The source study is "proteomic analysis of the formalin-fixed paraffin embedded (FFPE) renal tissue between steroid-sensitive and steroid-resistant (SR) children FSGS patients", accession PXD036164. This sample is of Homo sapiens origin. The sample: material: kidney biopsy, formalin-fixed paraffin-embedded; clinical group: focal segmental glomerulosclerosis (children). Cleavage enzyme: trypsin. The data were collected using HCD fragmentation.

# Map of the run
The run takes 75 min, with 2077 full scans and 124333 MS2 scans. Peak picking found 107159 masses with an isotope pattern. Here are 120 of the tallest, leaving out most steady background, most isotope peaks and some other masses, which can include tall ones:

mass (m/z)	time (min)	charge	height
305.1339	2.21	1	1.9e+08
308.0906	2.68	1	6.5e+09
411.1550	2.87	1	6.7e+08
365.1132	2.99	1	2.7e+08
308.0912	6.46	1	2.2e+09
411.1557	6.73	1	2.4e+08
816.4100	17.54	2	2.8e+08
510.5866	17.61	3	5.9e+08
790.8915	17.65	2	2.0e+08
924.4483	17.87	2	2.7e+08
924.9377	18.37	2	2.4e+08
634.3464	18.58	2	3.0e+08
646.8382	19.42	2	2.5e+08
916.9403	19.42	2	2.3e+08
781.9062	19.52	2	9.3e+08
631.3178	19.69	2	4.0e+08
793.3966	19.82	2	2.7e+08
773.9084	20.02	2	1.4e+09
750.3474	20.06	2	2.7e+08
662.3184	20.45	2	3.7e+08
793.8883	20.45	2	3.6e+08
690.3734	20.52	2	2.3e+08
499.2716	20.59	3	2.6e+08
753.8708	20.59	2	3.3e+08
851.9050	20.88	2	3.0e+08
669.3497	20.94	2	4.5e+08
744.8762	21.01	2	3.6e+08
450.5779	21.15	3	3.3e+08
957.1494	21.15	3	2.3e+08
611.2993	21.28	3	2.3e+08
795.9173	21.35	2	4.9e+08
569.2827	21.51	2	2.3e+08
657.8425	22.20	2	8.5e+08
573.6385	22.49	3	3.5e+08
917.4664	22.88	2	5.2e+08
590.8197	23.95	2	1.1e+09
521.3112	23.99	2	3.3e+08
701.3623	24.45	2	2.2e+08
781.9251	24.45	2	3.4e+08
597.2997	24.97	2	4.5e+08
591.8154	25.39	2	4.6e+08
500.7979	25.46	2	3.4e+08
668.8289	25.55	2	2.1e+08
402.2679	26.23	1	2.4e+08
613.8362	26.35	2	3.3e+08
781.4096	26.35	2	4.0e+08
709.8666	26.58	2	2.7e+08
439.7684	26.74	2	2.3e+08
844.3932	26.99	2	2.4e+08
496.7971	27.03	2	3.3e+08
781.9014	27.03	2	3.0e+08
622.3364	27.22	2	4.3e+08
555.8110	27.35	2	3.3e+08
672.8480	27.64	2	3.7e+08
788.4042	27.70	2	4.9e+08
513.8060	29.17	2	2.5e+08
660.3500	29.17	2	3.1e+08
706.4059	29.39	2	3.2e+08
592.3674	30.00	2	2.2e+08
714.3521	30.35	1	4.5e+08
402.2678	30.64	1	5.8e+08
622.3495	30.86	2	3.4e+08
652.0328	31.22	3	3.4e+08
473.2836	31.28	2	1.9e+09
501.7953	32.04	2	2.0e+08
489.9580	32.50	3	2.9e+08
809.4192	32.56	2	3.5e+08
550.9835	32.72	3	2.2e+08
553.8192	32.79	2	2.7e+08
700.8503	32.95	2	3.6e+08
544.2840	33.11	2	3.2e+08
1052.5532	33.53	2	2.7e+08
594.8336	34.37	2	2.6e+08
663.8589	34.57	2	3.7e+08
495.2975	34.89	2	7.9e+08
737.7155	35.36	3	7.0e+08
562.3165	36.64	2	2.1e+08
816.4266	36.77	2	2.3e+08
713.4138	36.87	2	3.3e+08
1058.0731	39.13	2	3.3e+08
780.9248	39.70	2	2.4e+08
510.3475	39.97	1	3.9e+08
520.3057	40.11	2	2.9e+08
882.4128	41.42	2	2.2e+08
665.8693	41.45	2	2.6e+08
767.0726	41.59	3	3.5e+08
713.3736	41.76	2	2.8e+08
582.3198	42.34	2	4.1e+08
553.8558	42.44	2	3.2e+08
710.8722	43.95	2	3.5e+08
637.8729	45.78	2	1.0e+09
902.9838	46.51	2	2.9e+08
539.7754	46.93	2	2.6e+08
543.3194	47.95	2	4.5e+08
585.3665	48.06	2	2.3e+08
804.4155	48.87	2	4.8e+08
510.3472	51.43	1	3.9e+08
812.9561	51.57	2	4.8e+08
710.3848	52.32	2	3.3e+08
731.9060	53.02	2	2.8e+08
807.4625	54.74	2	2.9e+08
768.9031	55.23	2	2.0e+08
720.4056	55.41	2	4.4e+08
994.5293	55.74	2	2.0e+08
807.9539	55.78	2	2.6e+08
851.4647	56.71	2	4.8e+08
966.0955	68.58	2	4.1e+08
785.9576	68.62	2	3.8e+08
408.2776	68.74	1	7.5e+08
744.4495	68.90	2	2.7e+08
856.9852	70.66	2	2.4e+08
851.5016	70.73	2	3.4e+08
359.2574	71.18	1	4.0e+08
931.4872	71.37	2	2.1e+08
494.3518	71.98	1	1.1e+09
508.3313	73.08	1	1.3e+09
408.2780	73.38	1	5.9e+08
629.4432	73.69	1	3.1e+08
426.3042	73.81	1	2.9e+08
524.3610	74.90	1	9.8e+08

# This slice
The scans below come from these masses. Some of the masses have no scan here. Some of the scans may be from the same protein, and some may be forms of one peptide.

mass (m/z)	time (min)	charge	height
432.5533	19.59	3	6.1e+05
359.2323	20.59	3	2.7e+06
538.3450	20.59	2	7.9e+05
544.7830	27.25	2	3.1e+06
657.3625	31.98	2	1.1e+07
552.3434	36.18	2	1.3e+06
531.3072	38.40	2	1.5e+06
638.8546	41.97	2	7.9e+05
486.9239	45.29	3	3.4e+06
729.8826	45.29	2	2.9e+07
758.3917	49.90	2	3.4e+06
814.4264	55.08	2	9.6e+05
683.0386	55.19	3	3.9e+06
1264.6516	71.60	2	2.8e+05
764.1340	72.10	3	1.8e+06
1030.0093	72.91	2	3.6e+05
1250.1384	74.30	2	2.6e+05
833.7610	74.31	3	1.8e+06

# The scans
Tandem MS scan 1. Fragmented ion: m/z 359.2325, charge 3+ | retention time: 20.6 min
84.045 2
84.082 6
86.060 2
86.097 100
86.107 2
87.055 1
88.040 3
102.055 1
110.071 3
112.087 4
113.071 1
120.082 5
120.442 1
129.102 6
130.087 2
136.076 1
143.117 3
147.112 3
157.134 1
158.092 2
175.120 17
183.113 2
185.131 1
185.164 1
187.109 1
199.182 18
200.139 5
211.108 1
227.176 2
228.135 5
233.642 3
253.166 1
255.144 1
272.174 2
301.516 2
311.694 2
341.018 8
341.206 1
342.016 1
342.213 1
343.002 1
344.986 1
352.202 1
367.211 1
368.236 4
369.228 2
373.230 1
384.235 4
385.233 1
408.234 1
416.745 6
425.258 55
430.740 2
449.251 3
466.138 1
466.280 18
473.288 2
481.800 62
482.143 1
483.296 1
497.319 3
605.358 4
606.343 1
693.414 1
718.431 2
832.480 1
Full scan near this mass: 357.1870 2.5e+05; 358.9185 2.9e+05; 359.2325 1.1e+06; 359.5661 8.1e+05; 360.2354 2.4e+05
Interpreted peaks:
y1 +R	175.12
y2 +P	272.17
y3 +P	369.23
y4 +P	466.28
y4++	233.64
y5++ +R	311.69
y6++ +I	368.24
y7++ +N	425.26
y8++ +L	481.80
b2 +LL	227.18
y1-NH3	158.09
y2-NH3	255.14
y3-NH3	352.20
y4-NH3	449.25
y5-NH3	605.36
y7-NH3	832.48
y7-NH3++	416.75
y8-NH3++	473.29
a2	199.18
int LN-CO	200.14
int LN	228.14
int NIR	384.24
int LNIR	497.32
immonium L/I	86.10
immonium N	87.06
immonium R-NH3	112.09
Proposed peptide: LLNIRPPPR
Match probability: 0.99
From: NADH dehydrogenase [ubiquinone] iron-sulfur protein 2, mitochondrial (NDUFS2, O75306)

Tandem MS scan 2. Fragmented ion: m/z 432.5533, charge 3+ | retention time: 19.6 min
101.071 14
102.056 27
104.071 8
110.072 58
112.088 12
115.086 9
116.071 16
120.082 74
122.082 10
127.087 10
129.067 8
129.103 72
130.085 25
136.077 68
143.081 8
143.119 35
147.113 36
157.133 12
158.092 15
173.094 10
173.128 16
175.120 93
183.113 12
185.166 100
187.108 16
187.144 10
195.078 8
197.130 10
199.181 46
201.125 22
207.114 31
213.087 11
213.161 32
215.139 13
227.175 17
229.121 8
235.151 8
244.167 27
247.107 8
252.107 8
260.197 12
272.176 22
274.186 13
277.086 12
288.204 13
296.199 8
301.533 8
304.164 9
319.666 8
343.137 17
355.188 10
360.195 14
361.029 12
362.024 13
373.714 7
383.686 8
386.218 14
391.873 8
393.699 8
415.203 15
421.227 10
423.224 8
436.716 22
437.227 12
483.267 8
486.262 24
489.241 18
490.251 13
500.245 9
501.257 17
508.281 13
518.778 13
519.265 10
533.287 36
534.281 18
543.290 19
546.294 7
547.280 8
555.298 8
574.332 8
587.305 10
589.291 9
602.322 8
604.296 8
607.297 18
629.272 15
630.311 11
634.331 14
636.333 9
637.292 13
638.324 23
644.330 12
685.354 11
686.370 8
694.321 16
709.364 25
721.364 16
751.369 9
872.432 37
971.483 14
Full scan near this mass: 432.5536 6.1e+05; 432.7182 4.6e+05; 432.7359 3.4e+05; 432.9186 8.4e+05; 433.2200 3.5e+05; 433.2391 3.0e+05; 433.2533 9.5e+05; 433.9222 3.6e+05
Interpreted peaks:
y1 +R	175.12
y2 +V	274.19
y3 +M[Oxidation]	421.23
y5 +GE	607.30
y6 +S	694.32
b2 +LV	213.16
b3 +M[Oxidation]	360.20
b4 +E	489.24
b5 +L	602.32
y1-NH3	158.09
y5-CH4SO	543.29
b3-CH4SO	296.20
a2	185.17
a5	574.33
immonium E	102.06
immonium R-NH3	112.09
Proposed peptide: LVM[Oxidation]ELSGEM[Oxidation]VR
Match probability: 0.99
From: NADH dehydrogenase [ubiquinone] iron-sulfur protein 2, mitochondrial (NDUFS2, O75306)

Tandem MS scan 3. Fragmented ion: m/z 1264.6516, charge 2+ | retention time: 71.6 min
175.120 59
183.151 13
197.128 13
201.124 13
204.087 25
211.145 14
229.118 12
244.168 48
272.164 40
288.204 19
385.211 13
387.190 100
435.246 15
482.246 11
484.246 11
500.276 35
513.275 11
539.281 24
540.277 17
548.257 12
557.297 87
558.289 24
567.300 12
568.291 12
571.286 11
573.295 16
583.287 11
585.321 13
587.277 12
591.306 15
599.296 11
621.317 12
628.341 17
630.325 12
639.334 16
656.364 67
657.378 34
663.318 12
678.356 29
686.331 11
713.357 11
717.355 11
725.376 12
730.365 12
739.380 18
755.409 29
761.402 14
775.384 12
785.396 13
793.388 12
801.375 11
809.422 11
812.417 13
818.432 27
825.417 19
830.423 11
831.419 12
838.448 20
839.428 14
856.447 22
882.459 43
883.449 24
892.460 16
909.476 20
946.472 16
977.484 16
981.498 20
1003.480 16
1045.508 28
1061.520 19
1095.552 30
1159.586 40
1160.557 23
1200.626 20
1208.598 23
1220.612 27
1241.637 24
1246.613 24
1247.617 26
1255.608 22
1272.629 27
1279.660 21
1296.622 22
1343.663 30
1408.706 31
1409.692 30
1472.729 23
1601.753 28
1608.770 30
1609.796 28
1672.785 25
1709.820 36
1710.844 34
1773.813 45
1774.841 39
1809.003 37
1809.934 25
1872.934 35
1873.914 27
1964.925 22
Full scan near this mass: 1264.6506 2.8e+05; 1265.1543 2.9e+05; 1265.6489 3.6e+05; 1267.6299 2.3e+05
Interpreted peaks:
y1 +R	175.12
y2 +L	288.20
y3 +M[Oxidation]	435.25
y6 +SGV	678.36
y7 +F	825.42
y8 +G	882.46
y9 +Y	1045.51
y11 +LN	1272.63
y12 +A	1343.66
y13 +E	1472.73
y14 +E	1601.75
y14++	801.38
y15 +A	1672.79
y16 +T	1773.81
y17 +V	1872.93
b2 +[Carbamidomethyl]-TI	272.16
b3 +D	387.19
b4 +I	500.28
b5 +G	557.30
b6 +V	656.36
y18-H2O++	977.48
b5-H2O	539.28
a2	244.17
precursor-H2O++	1255.61
int DIGV	385.21
Proposed peptide: [Carbamidomethyl]-TIDIGVVTAEEALNYGFSGVM[Oxidation]LR
Match probability: 0.75
Runners-up: something else - 0.25
From: NADH dehydrogenase [ubiquinone] iron-sulfur protein 2, mitochondrial (NDUFS2, O75306), if the peptide is right

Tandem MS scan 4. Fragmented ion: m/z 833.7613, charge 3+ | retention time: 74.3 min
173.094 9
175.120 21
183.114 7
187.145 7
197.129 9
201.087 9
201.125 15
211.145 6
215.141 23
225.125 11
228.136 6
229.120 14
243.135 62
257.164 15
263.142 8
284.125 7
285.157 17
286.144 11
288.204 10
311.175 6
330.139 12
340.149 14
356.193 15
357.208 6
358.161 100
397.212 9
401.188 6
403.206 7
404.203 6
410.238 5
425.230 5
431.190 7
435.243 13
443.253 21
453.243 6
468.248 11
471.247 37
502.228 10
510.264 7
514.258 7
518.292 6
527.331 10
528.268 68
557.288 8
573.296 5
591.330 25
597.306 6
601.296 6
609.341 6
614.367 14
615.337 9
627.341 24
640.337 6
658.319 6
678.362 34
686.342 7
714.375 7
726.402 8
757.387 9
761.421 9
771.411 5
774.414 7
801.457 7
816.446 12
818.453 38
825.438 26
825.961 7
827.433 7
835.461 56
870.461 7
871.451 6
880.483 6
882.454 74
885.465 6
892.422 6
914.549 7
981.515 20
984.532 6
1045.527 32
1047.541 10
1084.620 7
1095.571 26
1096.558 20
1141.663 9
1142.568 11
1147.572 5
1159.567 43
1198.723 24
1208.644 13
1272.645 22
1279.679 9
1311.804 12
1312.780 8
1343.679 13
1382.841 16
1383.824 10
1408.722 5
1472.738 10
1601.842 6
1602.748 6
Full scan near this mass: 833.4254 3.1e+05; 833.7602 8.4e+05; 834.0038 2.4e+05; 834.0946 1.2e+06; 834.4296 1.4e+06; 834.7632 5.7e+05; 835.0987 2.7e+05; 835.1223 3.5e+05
Interpreted peaks:
y1 +R	175.12
y2 +L	288.20
y3 +M[Oxidation]	435.24
y5 +GV	591.33
y6 +S	678.36
y7 +F	825.44
y8 +G	882.45
y9 +Y	1045.53
y10 +N	1159.57
y11 +L	1272.65
y12 +A	1343.68
y13 +E	1472.74
b2 +[Formyl]-TI	243.14
b3 +D	358.16
b4 +I	471.25
b5 +G	528.27
b6 +V	627.34
b7 +V	726.40
y5-CH4SO	527.33
y6-CH4SO	614.37
y8-CH4SO	818.45
y9-CH4SO	981.52
y9-H2O++	514.26
y11-CH4SO	1208.64
y12-CH4SO	1279.68
y13-CH4SO	1408.72
b2-H2O	225.13
b3-H2O	340.15
b4-H2O	453.24
b5-H2O	510.26
b9-H2O	880.48
a2	215.14
a4	443.25
int TA	173.09
int VT-H2O	183.11
int AE	201.09
int VT	201.13
int LN	228.14
int ID	229.12
Proposed peptide: [Formyl]-TIDIGVVTAEEALNYGFSGVM[Oxidation]LR
Match probability: 0.90
From: NADH dehydrogenase [ubiquinone] iron-sulfur protein 2, mitochondrial (NDUFS2, O75306)

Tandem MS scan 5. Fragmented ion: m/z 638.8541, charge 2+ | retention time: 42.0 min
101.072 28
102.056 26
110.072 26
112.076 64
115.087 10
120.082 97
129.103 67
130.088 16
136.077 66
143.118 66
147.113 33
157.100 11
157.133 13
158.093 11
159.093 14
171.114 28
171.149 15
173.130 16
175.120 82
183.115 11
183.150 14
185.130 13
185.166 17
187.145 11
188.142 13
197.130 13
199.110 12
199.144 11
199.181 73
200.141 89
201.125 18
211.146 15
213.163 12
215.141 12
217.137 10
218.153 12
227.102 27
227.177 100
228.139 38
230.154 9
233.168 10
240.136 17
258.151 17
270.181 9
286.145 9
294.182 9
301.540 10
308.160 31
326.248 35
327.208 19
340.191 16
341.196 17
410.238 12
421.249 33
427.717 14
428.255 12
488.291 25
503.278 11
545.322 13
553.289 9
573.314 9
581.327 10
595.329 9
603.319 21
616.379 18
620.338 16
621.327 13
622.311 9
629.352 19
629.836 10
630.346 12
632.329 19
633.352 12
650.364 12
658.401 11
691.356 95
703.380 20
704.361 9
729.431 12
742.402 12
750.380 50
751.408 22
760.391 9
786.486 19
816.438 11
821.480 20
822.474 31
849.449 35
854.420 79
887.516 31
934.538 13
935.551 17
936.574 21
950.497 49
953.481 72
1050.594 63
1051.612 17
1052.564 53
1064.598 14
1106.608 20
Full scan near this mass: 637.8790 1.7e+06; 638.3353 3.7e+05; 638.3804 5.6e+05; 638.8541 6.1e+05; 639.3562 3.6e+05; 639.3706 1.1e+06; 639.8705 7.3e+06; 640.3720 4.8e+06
Interpreted peaks:
y1 +R	175.12
y4 +EAI	488.29
y5 +D	603.32
y6 +F	750.38
y7 +V	849.45
y8 +T	950.50
y9 +K[Formyl]	1106.61
b2 +GL	171.11
b3 +K[Formyl]	327.21
b4 +T	428.26
y1-NH3	158.09
b4-H2O	410.24
a2	143.12
precursor-H2O++	629.84
precursor-NH3++	630.35
immonium E	102.06
immonium F	120.08
Proposed peptide: GLK[Formyl]TVFDEAIR
Match probability: 0.75
Runners-up: [Formyl]-GLKTVFDEAIR - 0.10
From: Ras-related C3 botulinum toxin substrate 1 (RAC1, P63000) (or a close relative)

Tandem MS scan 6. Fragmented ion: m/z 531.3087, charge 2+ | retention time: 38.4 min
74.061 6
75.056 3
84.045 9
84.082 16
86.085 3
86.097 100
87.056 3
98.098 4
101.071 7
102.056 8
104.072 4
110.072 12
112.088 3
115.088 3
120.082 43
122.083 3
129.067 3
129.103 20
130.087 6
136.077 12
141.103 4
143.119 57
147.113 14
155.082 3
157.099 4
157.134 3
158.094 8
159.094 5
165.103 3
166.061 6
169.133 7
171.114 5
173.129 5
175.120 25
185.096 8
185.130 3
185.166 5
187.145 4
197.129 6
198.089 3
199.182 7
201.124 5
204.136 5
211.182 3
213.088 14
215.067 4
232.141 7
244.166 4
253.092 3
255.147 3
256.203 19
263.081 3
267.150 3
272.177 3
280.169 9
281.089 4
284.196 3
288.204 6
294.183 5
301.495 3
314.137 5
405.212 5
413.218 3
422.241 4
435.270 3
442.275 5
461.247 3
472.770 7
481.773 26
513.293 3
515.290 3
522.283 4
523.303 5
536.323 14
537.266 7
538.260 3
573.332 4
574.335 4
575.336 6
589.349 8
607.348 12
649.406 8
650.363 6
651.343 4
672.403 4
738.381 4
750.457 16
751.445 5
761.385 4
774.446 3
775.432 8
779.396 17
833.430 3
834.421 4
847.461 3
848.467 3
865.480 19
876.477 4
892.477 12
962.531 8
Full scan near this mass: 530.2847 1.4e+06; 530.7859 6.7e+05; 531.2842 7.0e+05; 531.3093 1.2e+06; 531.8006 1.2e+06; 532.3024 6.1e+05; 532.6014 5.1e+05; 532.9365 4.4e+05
Interpreted peaks:
y1 +R	175.12
y2 +L	288.20
y3 +F	435.27
y4 +T	536.32
y5 +L	649.41
y6 +T	750.46
y7 +D	865.48
y8 +P	962.53
y8++	481.77
b2 +VP	197.13
y1-NH3	158.09
y7-H2O	847.46
y7-NH3	848.47
y8-H2O++	472.77
a2	169.13
int PDT	314.14
immonium T	74.06
immonium L/I	86.10
immonium R-NH3	112.09
immonium F	120.08
Proposed peptide: VPDTLTFLR
Match probability: 0.99
From: Myotubularin-related protein 11 (MTMR11, A4FU01)

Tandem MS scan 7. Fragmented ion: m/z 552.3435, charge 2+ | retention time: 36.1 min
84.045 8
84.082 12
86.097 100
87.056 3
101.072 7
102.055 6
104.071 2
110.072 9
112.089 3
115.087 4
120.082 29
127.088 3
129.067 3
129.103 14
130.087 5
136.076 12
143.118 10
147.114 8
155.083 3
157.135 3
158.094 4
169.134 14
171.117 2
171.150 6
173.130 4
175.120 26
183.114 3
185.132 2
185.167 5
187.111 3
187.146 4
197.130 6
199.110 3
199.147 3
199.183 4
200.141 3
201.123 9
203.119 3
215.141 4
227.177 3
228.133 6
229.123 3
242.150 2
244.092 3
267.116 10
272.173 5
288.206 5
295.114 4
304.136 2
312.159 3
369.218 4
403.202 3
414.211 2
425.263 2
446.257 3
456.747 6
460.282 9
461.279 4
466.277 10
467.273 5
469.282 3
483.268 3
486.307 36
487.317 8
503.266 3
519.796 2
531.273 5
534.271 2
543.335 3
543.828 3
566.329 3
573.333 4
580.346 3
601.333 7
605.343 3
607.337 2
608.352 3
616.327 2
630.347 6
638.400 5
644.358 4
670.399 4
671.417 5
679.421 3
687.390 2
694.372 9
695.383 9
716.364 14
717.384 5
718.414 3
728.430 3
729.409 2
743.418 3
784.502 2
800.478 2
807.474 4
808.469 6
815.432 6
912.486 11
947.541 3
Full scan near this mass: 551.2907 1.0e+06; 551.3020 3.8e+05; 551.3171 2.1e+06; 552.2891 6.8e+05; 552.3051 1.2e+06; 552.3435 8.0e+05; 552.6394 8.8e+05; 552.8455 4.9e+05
Interpreted peaks:
y1 +R	175.12
y2 +P	272.17
y4 +PP	466.28
y7++ +NIR	425.26
b3 +[Formyl]-LLN	369.22
b5 +IR	638.40
y1-NH3	158.09
y5-NH3	605.34
a2	227.18
precursor-H2O++	543.34
precursor-NH3++	543.83
immonium L/I	86.10
immonium N	87.06
immonium R-NH3	112.09
Proposed peptide: [Formyl]-LLNIRPPPR
Match probability: 0.30
Runners-up: something else - 0.70
From: NADH dehydrogenase [ubiquinone] iron-sulfur protein 2, mitochondrial (NDUFS2, O75306), if the peptide is right

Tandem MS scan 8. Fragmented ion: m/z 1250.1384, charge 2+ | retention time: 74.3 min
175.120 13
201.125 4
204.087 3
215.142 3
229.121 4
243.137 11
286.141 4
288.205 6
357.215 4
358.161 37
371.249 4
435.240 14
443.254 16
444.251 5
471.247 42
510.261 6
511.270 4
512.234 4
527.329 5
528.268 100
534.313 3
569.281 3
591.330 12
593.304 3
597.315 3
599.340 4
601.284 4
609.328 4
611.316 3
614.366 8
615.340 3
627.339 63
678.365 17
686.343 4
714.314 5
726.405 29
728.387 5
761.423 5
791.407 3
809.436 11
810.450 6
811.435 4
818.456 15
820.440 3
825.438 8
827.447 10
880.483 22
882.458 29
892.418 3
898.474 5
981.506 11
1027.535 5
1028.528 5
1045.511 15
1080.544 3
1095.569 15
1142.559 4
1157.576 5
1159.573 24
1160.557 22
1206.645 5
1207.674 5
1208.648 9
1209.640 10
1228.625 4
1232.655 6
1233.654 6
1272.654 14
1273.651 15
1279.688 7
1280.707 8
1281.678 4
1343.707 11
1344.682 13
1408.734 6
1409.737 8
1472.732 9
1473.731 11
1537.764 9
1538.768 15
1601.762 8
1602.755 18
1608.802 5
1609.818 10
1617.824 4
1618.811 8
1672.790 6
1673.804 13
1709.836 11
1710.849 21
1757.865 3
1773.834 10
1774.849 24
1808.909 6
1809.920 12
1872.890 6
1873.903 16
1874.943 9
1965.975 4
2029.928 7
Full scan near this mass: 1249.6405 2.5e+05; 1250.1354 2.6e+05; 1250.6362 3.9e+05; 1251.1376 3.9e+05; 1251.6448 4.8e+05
Same neutral mass as scan 4, at another charge and at about the same time. Shared peaks include scan 4's y5, y6, y7, y8, y9, y10, y11 and y13.
Interpreted peaks:
y1 +R	175.12
y2 +L	288.21
y3 +M[Oxidation]	435.24
y4 +V	534.31
y5 +G	591.33
y6 +S	678.37
y7 +F	825.44
y8 +G	882.46
y9 +Y	1045.51
y10 +N	1159.57
y11 +L	1272.65
y13 +EA	1472.73
y14 +E	1601.76
y15 +A	1672.79
y16 +T	1773.83
y17 +V	1872.89
b2 +[Formyl]-TI	243.14
b3 +D	358.16
b4 +I	471.25
b5 +G	528.27
b6 +V	627.34
b7 +V	726.41
b8 +T	827.45
b9 +A	898.47
b10 +E	1027.54
b15	1617.82
b19	1965.98
y5-CH4SO	527.33
y6-CH4SO	614.37
y8-CH4SO	818.46
y10-CH4SO	1095.57
y11-CH4SO	1208.65
y12-CH4SO	1279.69
y13-CH4SO	1408.73
y14-CH4SO	1537.76
y15-CH4SO	1608.80
b5-H2O	510.26
b6-H2O	609.33
b8-H2O	809.44
b9-H2O	880.48
a2	215.14
a4	443.25
a6	599.34
int VT	201.13
int ID	229.12
int DIG	286.14
int GVVT	357.22
y11 13C	1273.65
y13-CH4SO 13C	1409.74
y13 13C	1473.73
y14-CH4SO 13C	1538.77
y15-CH4SO 13C	1609.82
Proposed peptide: [Formyl]-TIDIGVVTAEEALNYGFSGVM[Oxidation]LR
Match probability: 0.90
From: NADH dehydrogenase [ubiquinone] iron-sulfur protein 2, mitochondrial (NDUFS2, O75306)

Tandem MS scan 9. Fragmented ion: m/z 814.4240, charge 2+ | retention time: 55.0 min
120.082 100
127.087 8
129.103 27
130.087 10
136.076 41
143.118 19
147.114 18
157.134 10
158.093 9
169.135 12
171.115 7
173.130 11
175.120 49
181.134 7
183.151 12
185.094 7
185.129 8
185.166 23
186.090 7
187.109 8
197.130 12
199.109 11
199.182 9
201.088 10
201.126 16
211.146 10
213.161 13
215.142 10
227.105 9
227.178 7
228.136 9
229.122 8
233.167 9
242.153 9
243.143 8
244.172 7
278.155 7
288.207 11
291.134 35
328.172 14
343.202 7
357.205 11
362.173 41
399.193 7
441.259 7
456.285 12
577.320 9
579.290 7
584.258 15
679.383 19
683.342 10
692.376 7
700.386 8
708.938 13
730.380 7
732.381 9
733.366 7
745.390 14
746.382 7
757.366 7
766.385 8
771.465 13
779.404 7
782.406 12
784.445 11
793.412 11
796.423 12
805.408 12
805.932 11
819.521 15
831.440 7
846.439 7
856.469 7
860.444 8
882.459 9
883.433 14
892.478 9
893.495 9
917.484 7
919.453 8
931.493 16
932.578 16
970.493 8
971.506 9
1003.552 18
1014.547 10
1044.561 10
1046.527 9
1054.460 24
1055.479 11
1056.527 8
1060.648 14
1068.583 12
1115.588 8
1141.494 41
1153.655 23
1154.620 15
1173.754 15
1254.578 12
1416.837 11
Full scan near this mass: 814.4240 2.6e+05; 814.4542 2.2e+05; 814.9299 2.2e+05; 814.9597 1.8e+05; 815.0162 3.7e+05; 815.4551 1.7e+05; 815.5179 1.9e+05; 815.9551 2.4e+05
Interpreted peaks:
y1 +R	175.12
y2 +I	288.21
y6	745.39
y8 +SV	931.49
y9 +L	1044.56
y10 +A	1115.59
b2 +[Formyl]-VA	199.11
b4 +AE	399.19
b6 +NA	584.26
y1-NH3	158.09
b8-H2O	766.39
a2	171.12
a3	242.15
precursor-H2O++	805.41
Proposed peptide: [Formyl]-VAAENALSVAEEQIR
Match probability: 0.35
Runners-up: something else - 0.65
From: Golgin subfamily B member 1 (GOLGB1, Q14789), if the peptide is right

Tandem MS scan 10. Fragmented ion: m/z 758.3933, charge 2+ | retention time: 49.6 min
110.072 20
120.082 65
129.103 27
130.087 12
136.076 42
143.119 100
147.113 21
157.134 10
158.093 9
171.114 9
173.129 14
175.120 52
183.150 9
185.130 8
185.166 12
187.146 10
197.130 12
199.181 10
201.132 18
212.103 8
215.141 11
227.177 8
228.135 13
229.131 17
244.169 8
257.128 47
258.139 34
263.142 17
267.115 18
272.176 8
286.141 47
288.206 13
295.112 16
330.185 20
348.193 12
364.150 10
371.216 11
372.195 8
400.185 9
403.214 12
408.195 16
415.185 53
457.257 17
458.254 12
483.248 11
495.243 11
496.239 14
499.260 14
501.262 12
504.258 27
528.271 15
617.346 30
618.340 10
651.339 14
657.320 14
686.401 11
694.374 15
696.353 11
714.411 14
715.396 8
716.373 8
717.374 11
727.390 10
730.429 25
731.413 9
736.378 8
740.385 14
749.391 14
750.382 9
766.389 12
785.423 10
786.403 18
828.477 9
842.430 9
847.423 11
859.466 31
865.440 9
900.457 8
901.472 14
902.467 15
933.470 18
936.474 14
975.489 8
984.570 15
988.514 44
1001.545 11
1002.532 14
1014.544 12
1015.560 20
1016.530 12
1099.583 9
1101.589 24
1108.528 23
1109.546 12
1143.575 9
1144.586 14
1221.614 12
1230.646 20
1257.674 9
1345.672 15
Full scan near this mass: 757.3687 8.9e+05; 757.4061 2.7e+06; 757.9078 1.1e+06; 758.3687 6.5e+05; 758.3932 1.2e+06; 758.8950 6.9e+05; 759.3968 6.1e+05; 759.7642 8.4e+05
Interpreted peaks:
y1 +R	175.12
y3 +NN	403.21
y4 +T	504.26
y5 +L	617.35
y6 +L	730.43
y7 +E	859.47
y8 +E	988.51
y9 +L	1101.59
y10 +E	1230.65
y11 +D	1345.67
b1 +[Carbamidomethyl]-L	171.11
b2 +D	286.14
b3 +E	415.19
b4 +L	528.27
b5 +E	657.32
y1-NH3	158.09
a1	143.12
precursor-H2O++	749.39
Proposed peptide: [Carbamidomethyl]-LDELEELLTNNR
Match probability: 0.90
From: NADH dehydrogenase [ubiquinone] iron-sulfur protein 2, mitochondrial (NDUFS2, O75306)

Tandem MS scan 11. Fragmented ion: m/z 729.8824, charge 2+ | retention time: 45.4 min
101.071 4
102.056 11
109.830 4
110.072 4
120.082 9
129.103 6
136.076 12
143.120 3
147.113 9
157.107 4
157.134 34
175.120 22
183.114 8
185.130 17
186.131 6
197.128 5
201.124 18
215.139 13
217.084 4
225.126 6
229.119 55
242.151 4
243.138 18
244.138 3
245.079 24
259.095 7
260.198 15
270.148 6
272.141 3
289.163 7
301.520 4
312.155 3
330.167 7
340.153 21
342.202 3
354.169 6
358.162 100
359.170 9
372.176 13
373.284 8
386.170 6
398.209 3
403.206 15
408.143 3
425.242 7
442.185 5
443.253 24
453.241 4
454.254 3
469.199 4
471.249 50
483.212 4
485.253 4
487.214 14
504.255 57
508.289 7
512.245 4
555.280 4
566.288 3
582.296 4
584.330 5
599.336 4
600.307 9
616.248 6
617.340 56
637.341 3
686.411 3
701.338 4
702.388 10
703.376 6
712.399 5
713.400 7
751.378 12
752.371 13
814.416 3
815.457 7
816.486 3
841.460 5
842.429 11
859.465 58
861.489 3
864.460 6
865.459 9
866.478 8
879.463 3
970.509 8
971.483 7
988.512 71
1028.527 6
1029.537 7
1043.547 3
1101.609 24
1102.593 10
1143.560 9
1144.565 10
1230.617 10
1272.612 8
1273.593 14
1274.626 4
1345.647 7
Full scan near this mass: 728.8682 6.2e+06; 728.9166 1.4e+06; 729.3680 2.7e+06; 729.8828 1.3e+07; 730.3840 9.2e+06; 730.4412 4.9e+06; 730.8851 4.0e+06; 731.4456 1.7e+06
Compared with scan 10, the neutral mass is about 57.02 Da lighter. Recurring here: that scan's y1, y3, y4, y5, y7, y8 and y9. Moved by the same mass: scan 10's b2 to 229.12, b3 to 358.16, b4 to 471.25.
Interpreted peaks:
y1 +R	175.12
y2 +N	289.16
y3 +N	403.21
y4 +T	504.26
y5 +L	617.34
y7 +EL	859.47
y8 +E	988.51
y9 +L	1101.61
b2 +LD	229.12
b3 +E	358.16
b4 +L	471.25
b7 +EEL	842.43
y1-H2O	157.11
y2-NH3	272.14
y5-H2O	599.34
y5-NH3	600.31
y6-NH3	713.40
y7-H2O	841.46
y8-H2O	970.51
y8-NH3	971.48
b3-H2O	340.15
b4-H2O	453.24
a2	201.12
a3	330.17
a4	443.25
int LT-H2O	197.13
int LT	215.14
int DE-CO	217.08
int DE	245.08
int EE	259.10
int ELE-H2O	354.17
int ELE	372.18
immonium E	102.06
Proposed peptide: LDELEELLTNNR
Match probability: 0.99
From: NADH dehydrogenase [ubiquinone] iron-sulfur protein 2, mitochondrial (NDUFS2, O75306)

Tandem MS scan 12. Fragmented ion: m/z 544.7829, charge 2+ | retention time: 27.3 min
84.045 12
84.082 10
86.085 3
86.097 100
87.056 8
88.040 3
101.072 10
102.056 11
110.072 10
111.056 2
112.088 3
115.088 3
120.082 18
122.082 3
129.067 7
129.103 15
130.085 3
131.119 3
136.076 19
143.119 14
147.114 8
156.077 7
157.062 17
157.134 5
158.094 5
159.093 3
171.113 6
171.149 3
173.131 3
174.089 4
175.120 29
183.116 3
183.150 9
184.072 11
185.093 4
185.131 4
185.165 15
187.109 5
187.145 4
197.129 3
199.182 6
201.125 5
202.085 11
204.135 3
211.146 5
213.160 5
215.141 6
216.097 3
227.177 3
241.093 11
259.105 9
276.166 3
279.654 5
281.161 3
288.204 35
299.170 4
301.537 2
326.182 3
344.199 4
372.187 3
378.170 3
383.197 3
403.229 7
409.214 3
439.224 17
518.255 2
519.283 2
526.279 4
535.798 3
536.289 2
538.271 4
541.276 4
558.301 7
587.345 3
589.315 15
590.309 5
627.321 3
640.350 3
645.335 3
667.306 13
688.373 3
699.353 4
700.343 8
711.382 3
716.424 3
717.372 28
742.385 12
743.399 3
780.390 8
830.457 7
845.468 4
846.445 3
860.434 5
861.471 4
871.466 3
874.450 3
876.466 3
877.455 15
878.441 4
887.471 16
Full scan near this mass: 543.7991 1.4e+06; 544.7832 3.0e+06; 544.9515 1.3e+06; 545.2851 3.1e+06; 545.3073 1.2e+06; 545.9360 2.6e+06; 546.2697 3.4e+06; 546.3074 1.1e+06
Interpreted peaks:
y1 +R	175.12
y2 +L	288.20
y3 +D	403.23
y4 +W	589.32
y5 +Q	717.37
y6 +I	830.46
y7 +G	887.47
b2 +[Carbamidomethyl]-GS	202.09
b3 +G	259.11
b4 +I	372.19
y1-NH3	158.09
y5-H2O	699.35
y5-NH3	700.34
b2-H2O	184.07
b3-H2O	241.09
a1	87.06
a2	174.09
int GI-CO	143.12
int GI	171.11
immonium Q-NH3	84.05
immonium L/I	86.10
immonium D	88.04
immonium Q	101.07
immonium R-NH3	112.09
immonium W	159.09
Proposed peptide: [Carbamidomethyl]-GSGIQWDLR
Match probability: 0.70
Runners-up: something else - 0.30
From: NADH dehydrogenase [ubiquinone] iron-sulfur protein 2, mitochondrial (NDUFS2, O75306), if the peptide is right

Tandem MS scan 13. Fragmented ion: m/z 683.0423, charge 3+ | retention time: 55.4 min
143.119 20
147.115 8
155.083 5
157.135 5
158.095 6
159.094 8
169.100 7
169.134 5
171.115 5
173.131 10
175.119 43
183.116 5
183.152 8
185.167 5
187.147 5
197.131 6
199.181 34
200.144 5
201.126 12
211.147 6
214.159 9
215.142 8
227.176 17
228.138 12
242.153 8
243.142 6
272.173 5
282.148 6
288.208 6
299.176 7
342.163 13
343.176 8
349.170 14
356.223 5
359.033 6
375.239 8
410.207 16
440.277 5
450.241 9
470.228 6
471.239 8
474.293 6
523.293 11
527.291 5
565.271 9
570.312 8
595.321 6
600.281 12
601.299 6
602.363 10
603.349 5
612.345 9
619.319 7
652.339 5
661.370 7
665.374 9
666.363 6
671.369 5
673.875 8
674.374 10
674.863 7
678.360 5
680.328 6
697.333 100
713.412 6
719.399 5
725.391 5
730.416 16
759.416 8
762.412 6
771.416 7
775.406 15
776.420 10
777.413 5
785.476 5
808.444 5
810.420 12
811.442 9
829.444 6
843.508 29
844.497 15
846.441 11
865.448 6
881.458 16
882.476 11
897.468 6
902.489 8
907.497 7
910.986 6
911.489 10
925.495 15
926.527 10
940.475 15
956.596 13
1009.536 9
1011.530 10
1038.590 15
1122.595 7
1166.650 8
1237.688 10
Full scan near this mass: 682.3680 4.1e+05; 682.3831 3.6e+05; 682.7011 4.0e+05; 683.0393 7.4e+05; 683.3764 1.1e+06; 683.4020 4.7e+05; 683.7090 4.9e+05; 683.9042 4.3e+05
Interpreted peaks:
y1 +R	175.12
y4 +YFD	600.28
y5 +P	697.33
y5++	349.17
y6 +L	810.42
y7 +A	881.46
y9 +LQ	1122.60
y13++	846.44
b2 +LI	227.18
b3 +E	356.22
b7	925.50
b8 +L	1038.59
b9 +Q	1166.65
b10 +A	1237.69
y1-NH3	158.10
b7-H2O	907.50
a2	199.18
Proposed peptide: LIEYK[Methyl]TYLQALPYFDR
Match probability: 0.65
Runners-up: something else - 0.35
From: NADH dehydrogenase [ubiquinone] iron-sulfur protein 2, mitochondrial (NDUFS2, O75306), if the peptide is right

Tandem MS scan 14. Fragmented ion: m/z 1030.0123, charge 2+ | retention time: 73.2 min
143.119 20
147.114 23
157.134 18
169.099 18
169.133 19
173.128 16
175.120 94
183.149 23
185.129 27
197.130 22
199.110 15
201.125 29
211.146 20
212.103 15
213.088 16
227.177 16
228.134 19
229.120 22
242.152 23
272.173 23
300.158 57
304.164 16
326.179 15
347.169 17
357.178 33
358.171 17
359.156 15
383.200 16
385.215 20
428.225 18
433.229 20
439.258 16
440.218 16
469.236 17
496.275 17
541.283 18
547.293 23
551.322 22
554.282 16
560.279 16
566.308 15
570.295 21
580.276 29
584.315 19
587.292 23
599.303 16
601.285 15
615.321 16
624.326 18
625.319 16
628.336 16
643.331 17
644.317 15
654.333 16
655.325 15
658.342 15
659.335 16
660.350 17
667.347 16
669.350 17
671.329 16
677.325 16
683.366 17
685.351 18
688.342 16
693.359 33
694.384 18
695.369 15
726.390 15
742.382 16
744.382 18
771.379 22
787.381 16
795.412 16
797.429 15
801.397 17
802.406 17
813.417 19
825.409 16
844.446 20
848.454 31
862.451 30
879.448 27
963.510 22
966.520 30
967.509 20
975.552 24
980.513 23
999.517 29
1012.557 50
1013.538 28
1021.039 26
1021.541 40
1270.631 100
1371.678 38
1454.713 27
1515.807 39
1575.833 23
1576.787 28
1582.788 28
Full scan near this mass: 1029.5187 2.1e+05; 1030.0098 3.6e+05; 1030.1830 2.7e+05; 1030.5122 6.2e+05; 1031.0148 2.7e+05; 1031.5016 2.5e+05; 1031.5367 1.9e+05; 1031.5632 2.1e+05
Interpreted peaks:
y1 +R	175.12
y2 +E	304.16
y4 +FE	580.28
y5 +L	693.36
y6 +W	879.45
y8++ +FF	587.29
y9 +P	1270.63
y10 +T	1371.68
b2 +AL	185.13
b3 +D	300.16
b7	688.34
y11-CH4SO	1454.71
b8-H2O	771.38
a2	157.13
int LGA	242.15
int DLGA	357.18
Proposed peptide: ALDLGAM[Oxidation]TPFFWLFEER
Match probability: 0.99
From: NADH dehydrogenase [ubiquinone] iron-sulfur protein 2, mitochondrial (NDUFS2, O75306)

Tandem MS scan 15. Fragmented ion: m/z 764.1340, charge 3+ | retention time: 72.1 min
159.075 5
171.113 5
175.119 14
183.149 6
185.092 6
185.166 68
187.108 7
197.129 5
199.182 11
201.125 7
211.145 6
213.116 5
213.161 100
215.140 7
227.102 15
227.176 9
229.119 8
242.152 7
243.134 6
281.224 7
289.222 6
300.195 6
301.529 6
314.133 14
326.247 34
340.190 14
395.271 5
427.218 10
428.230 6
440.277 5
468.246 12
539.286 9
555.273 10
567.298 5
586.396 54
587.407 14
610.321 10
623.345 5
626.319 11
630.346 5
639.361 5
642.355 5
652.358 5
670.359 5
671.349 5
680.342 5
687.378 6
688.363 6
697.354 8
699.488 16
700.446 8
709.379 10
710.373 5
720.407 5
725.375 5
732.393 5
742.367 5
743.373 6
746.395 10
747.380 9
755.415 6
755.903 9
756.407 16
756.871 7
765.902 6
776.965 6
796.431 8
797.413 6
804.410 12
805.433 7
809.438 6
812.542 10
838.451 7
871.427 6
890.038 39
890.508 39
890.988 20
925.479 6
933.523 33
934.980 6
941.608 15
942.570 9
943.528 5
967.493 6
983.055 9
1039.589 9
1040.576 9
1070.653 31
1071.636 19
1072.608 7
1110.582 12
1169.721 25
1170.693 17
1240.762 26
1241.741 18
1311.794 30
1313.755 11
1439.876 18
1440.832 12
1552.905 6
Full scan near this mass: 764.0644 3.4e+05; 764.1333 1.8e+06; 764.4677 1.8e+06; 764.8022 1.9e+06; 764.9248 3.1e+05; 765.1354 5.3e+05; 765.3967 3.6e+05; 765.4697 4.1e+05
Interpreted peaks:
y2 +K[Methyl]K	289.22
y5 +PSL	586.40
y6 +L	699.49
y8 +EI	941.61
y9 +E	1070.65
y10 +V	1169.72
y11 +A	1240.76
y12 +A	1311.79
y14 +LQ	1552.91
y14++	776.97
y17++ +SPE	933.52
y18++ +V	983.06
y19++ +L	1039.59
b2 +VL	213.16
b3 +L	326.25
a2	185.17
int AAV	242.15
int LVS	300.20
int PEL	340.19
int SPEL	427.22
int PELQ	468.25
int PELQA	539.29
int PELQAA	610.32
Proposed peptide: VLLVSPELQAAVEEILPSLK[Methyl]K
Match probability: 0.80
Runners-up: VLLVSPELQAAVEEILPSLKK[Methyl] - 0.10
From: Long-chain fatty acid transport protein 2 (SLC27A2, O14975)

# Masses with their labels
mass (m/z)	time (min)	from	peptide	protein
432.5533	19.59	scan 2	LVM[Oxidation]ELSGEM[Oxidation]VR	NDUFS2
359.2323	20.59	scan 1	LLNIRPPPR	NDUFS2
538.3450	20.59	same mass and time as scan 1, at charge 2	LLNIRPPPR	NDUFS2
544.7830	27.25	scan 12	[Carbamidomethyl]-GSGIQWDLR (uncertain)	NDUFS2, if the peptide is right
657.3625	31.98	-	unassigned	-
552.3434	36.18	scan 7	[Formyl]-LLNIRPPPR (only a guess)	NDUFS2, if the peptide is right
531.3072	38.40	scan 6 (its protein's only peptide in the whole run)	VPDTLTFLR	MTMR11 (rests on one peptide)
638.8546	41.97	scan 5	GLK[Formyl]TVFDEAIR (site uncertain)	RAC1 (or a close relative)
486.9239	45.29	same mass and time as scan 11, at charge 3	LDELEELLTNNR	NDUFS2
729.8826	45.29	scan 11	LDELEELLTNNR	NDUFS2
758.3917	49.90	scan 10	[Carbamidomethyl]-LDELEELLTNNR	NDUFS2
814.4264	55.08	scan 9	[Formyl]-VAAENALSVAEEQIR (only a guess)	GOLGB1, if the peptide is right
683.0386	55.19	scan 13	LIEYK[Methyl]TYLQALPYFDR (uncertain)	NDUFS2, if the peptide is right
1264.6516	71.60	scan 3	[Carbamidomethyl]-TIDIGVVTAEEALNYGFSGVM[Oxidation]LR (uncertain)	NDUFS2, if the peptide is right
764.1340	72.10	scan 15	VLLVSPELQAAVEEILPSLK[Methyl]K (site uncertain)	SLC27A2
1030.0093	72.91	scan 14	ALDLGAM[Oxidation]TPFFWLFEER	NDUFS2
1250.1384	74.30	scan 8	[Formyl]-TIDIGVVTAEEALNYGFSGVM[Oxidation]LR	NDUFS2
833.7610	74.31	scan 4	[Formyl]-TIDIGVVTAEEALNYGFSGVM[Oxidation]LR	NDUFS2

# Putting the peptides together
- Scans 1, 2, 4, 8, 10, 11 and 14: 5 peptides of NADH dehydrogenase [ubiquinone] iron-sulfur protein 2, mitochondrial (NDUFS2, O75306). These scans cover residues 97-107, 158-166, 191-207, 255-266 and 272-294 of its 463 residues. Scans 3, 7, 12 and 13 may belong here too.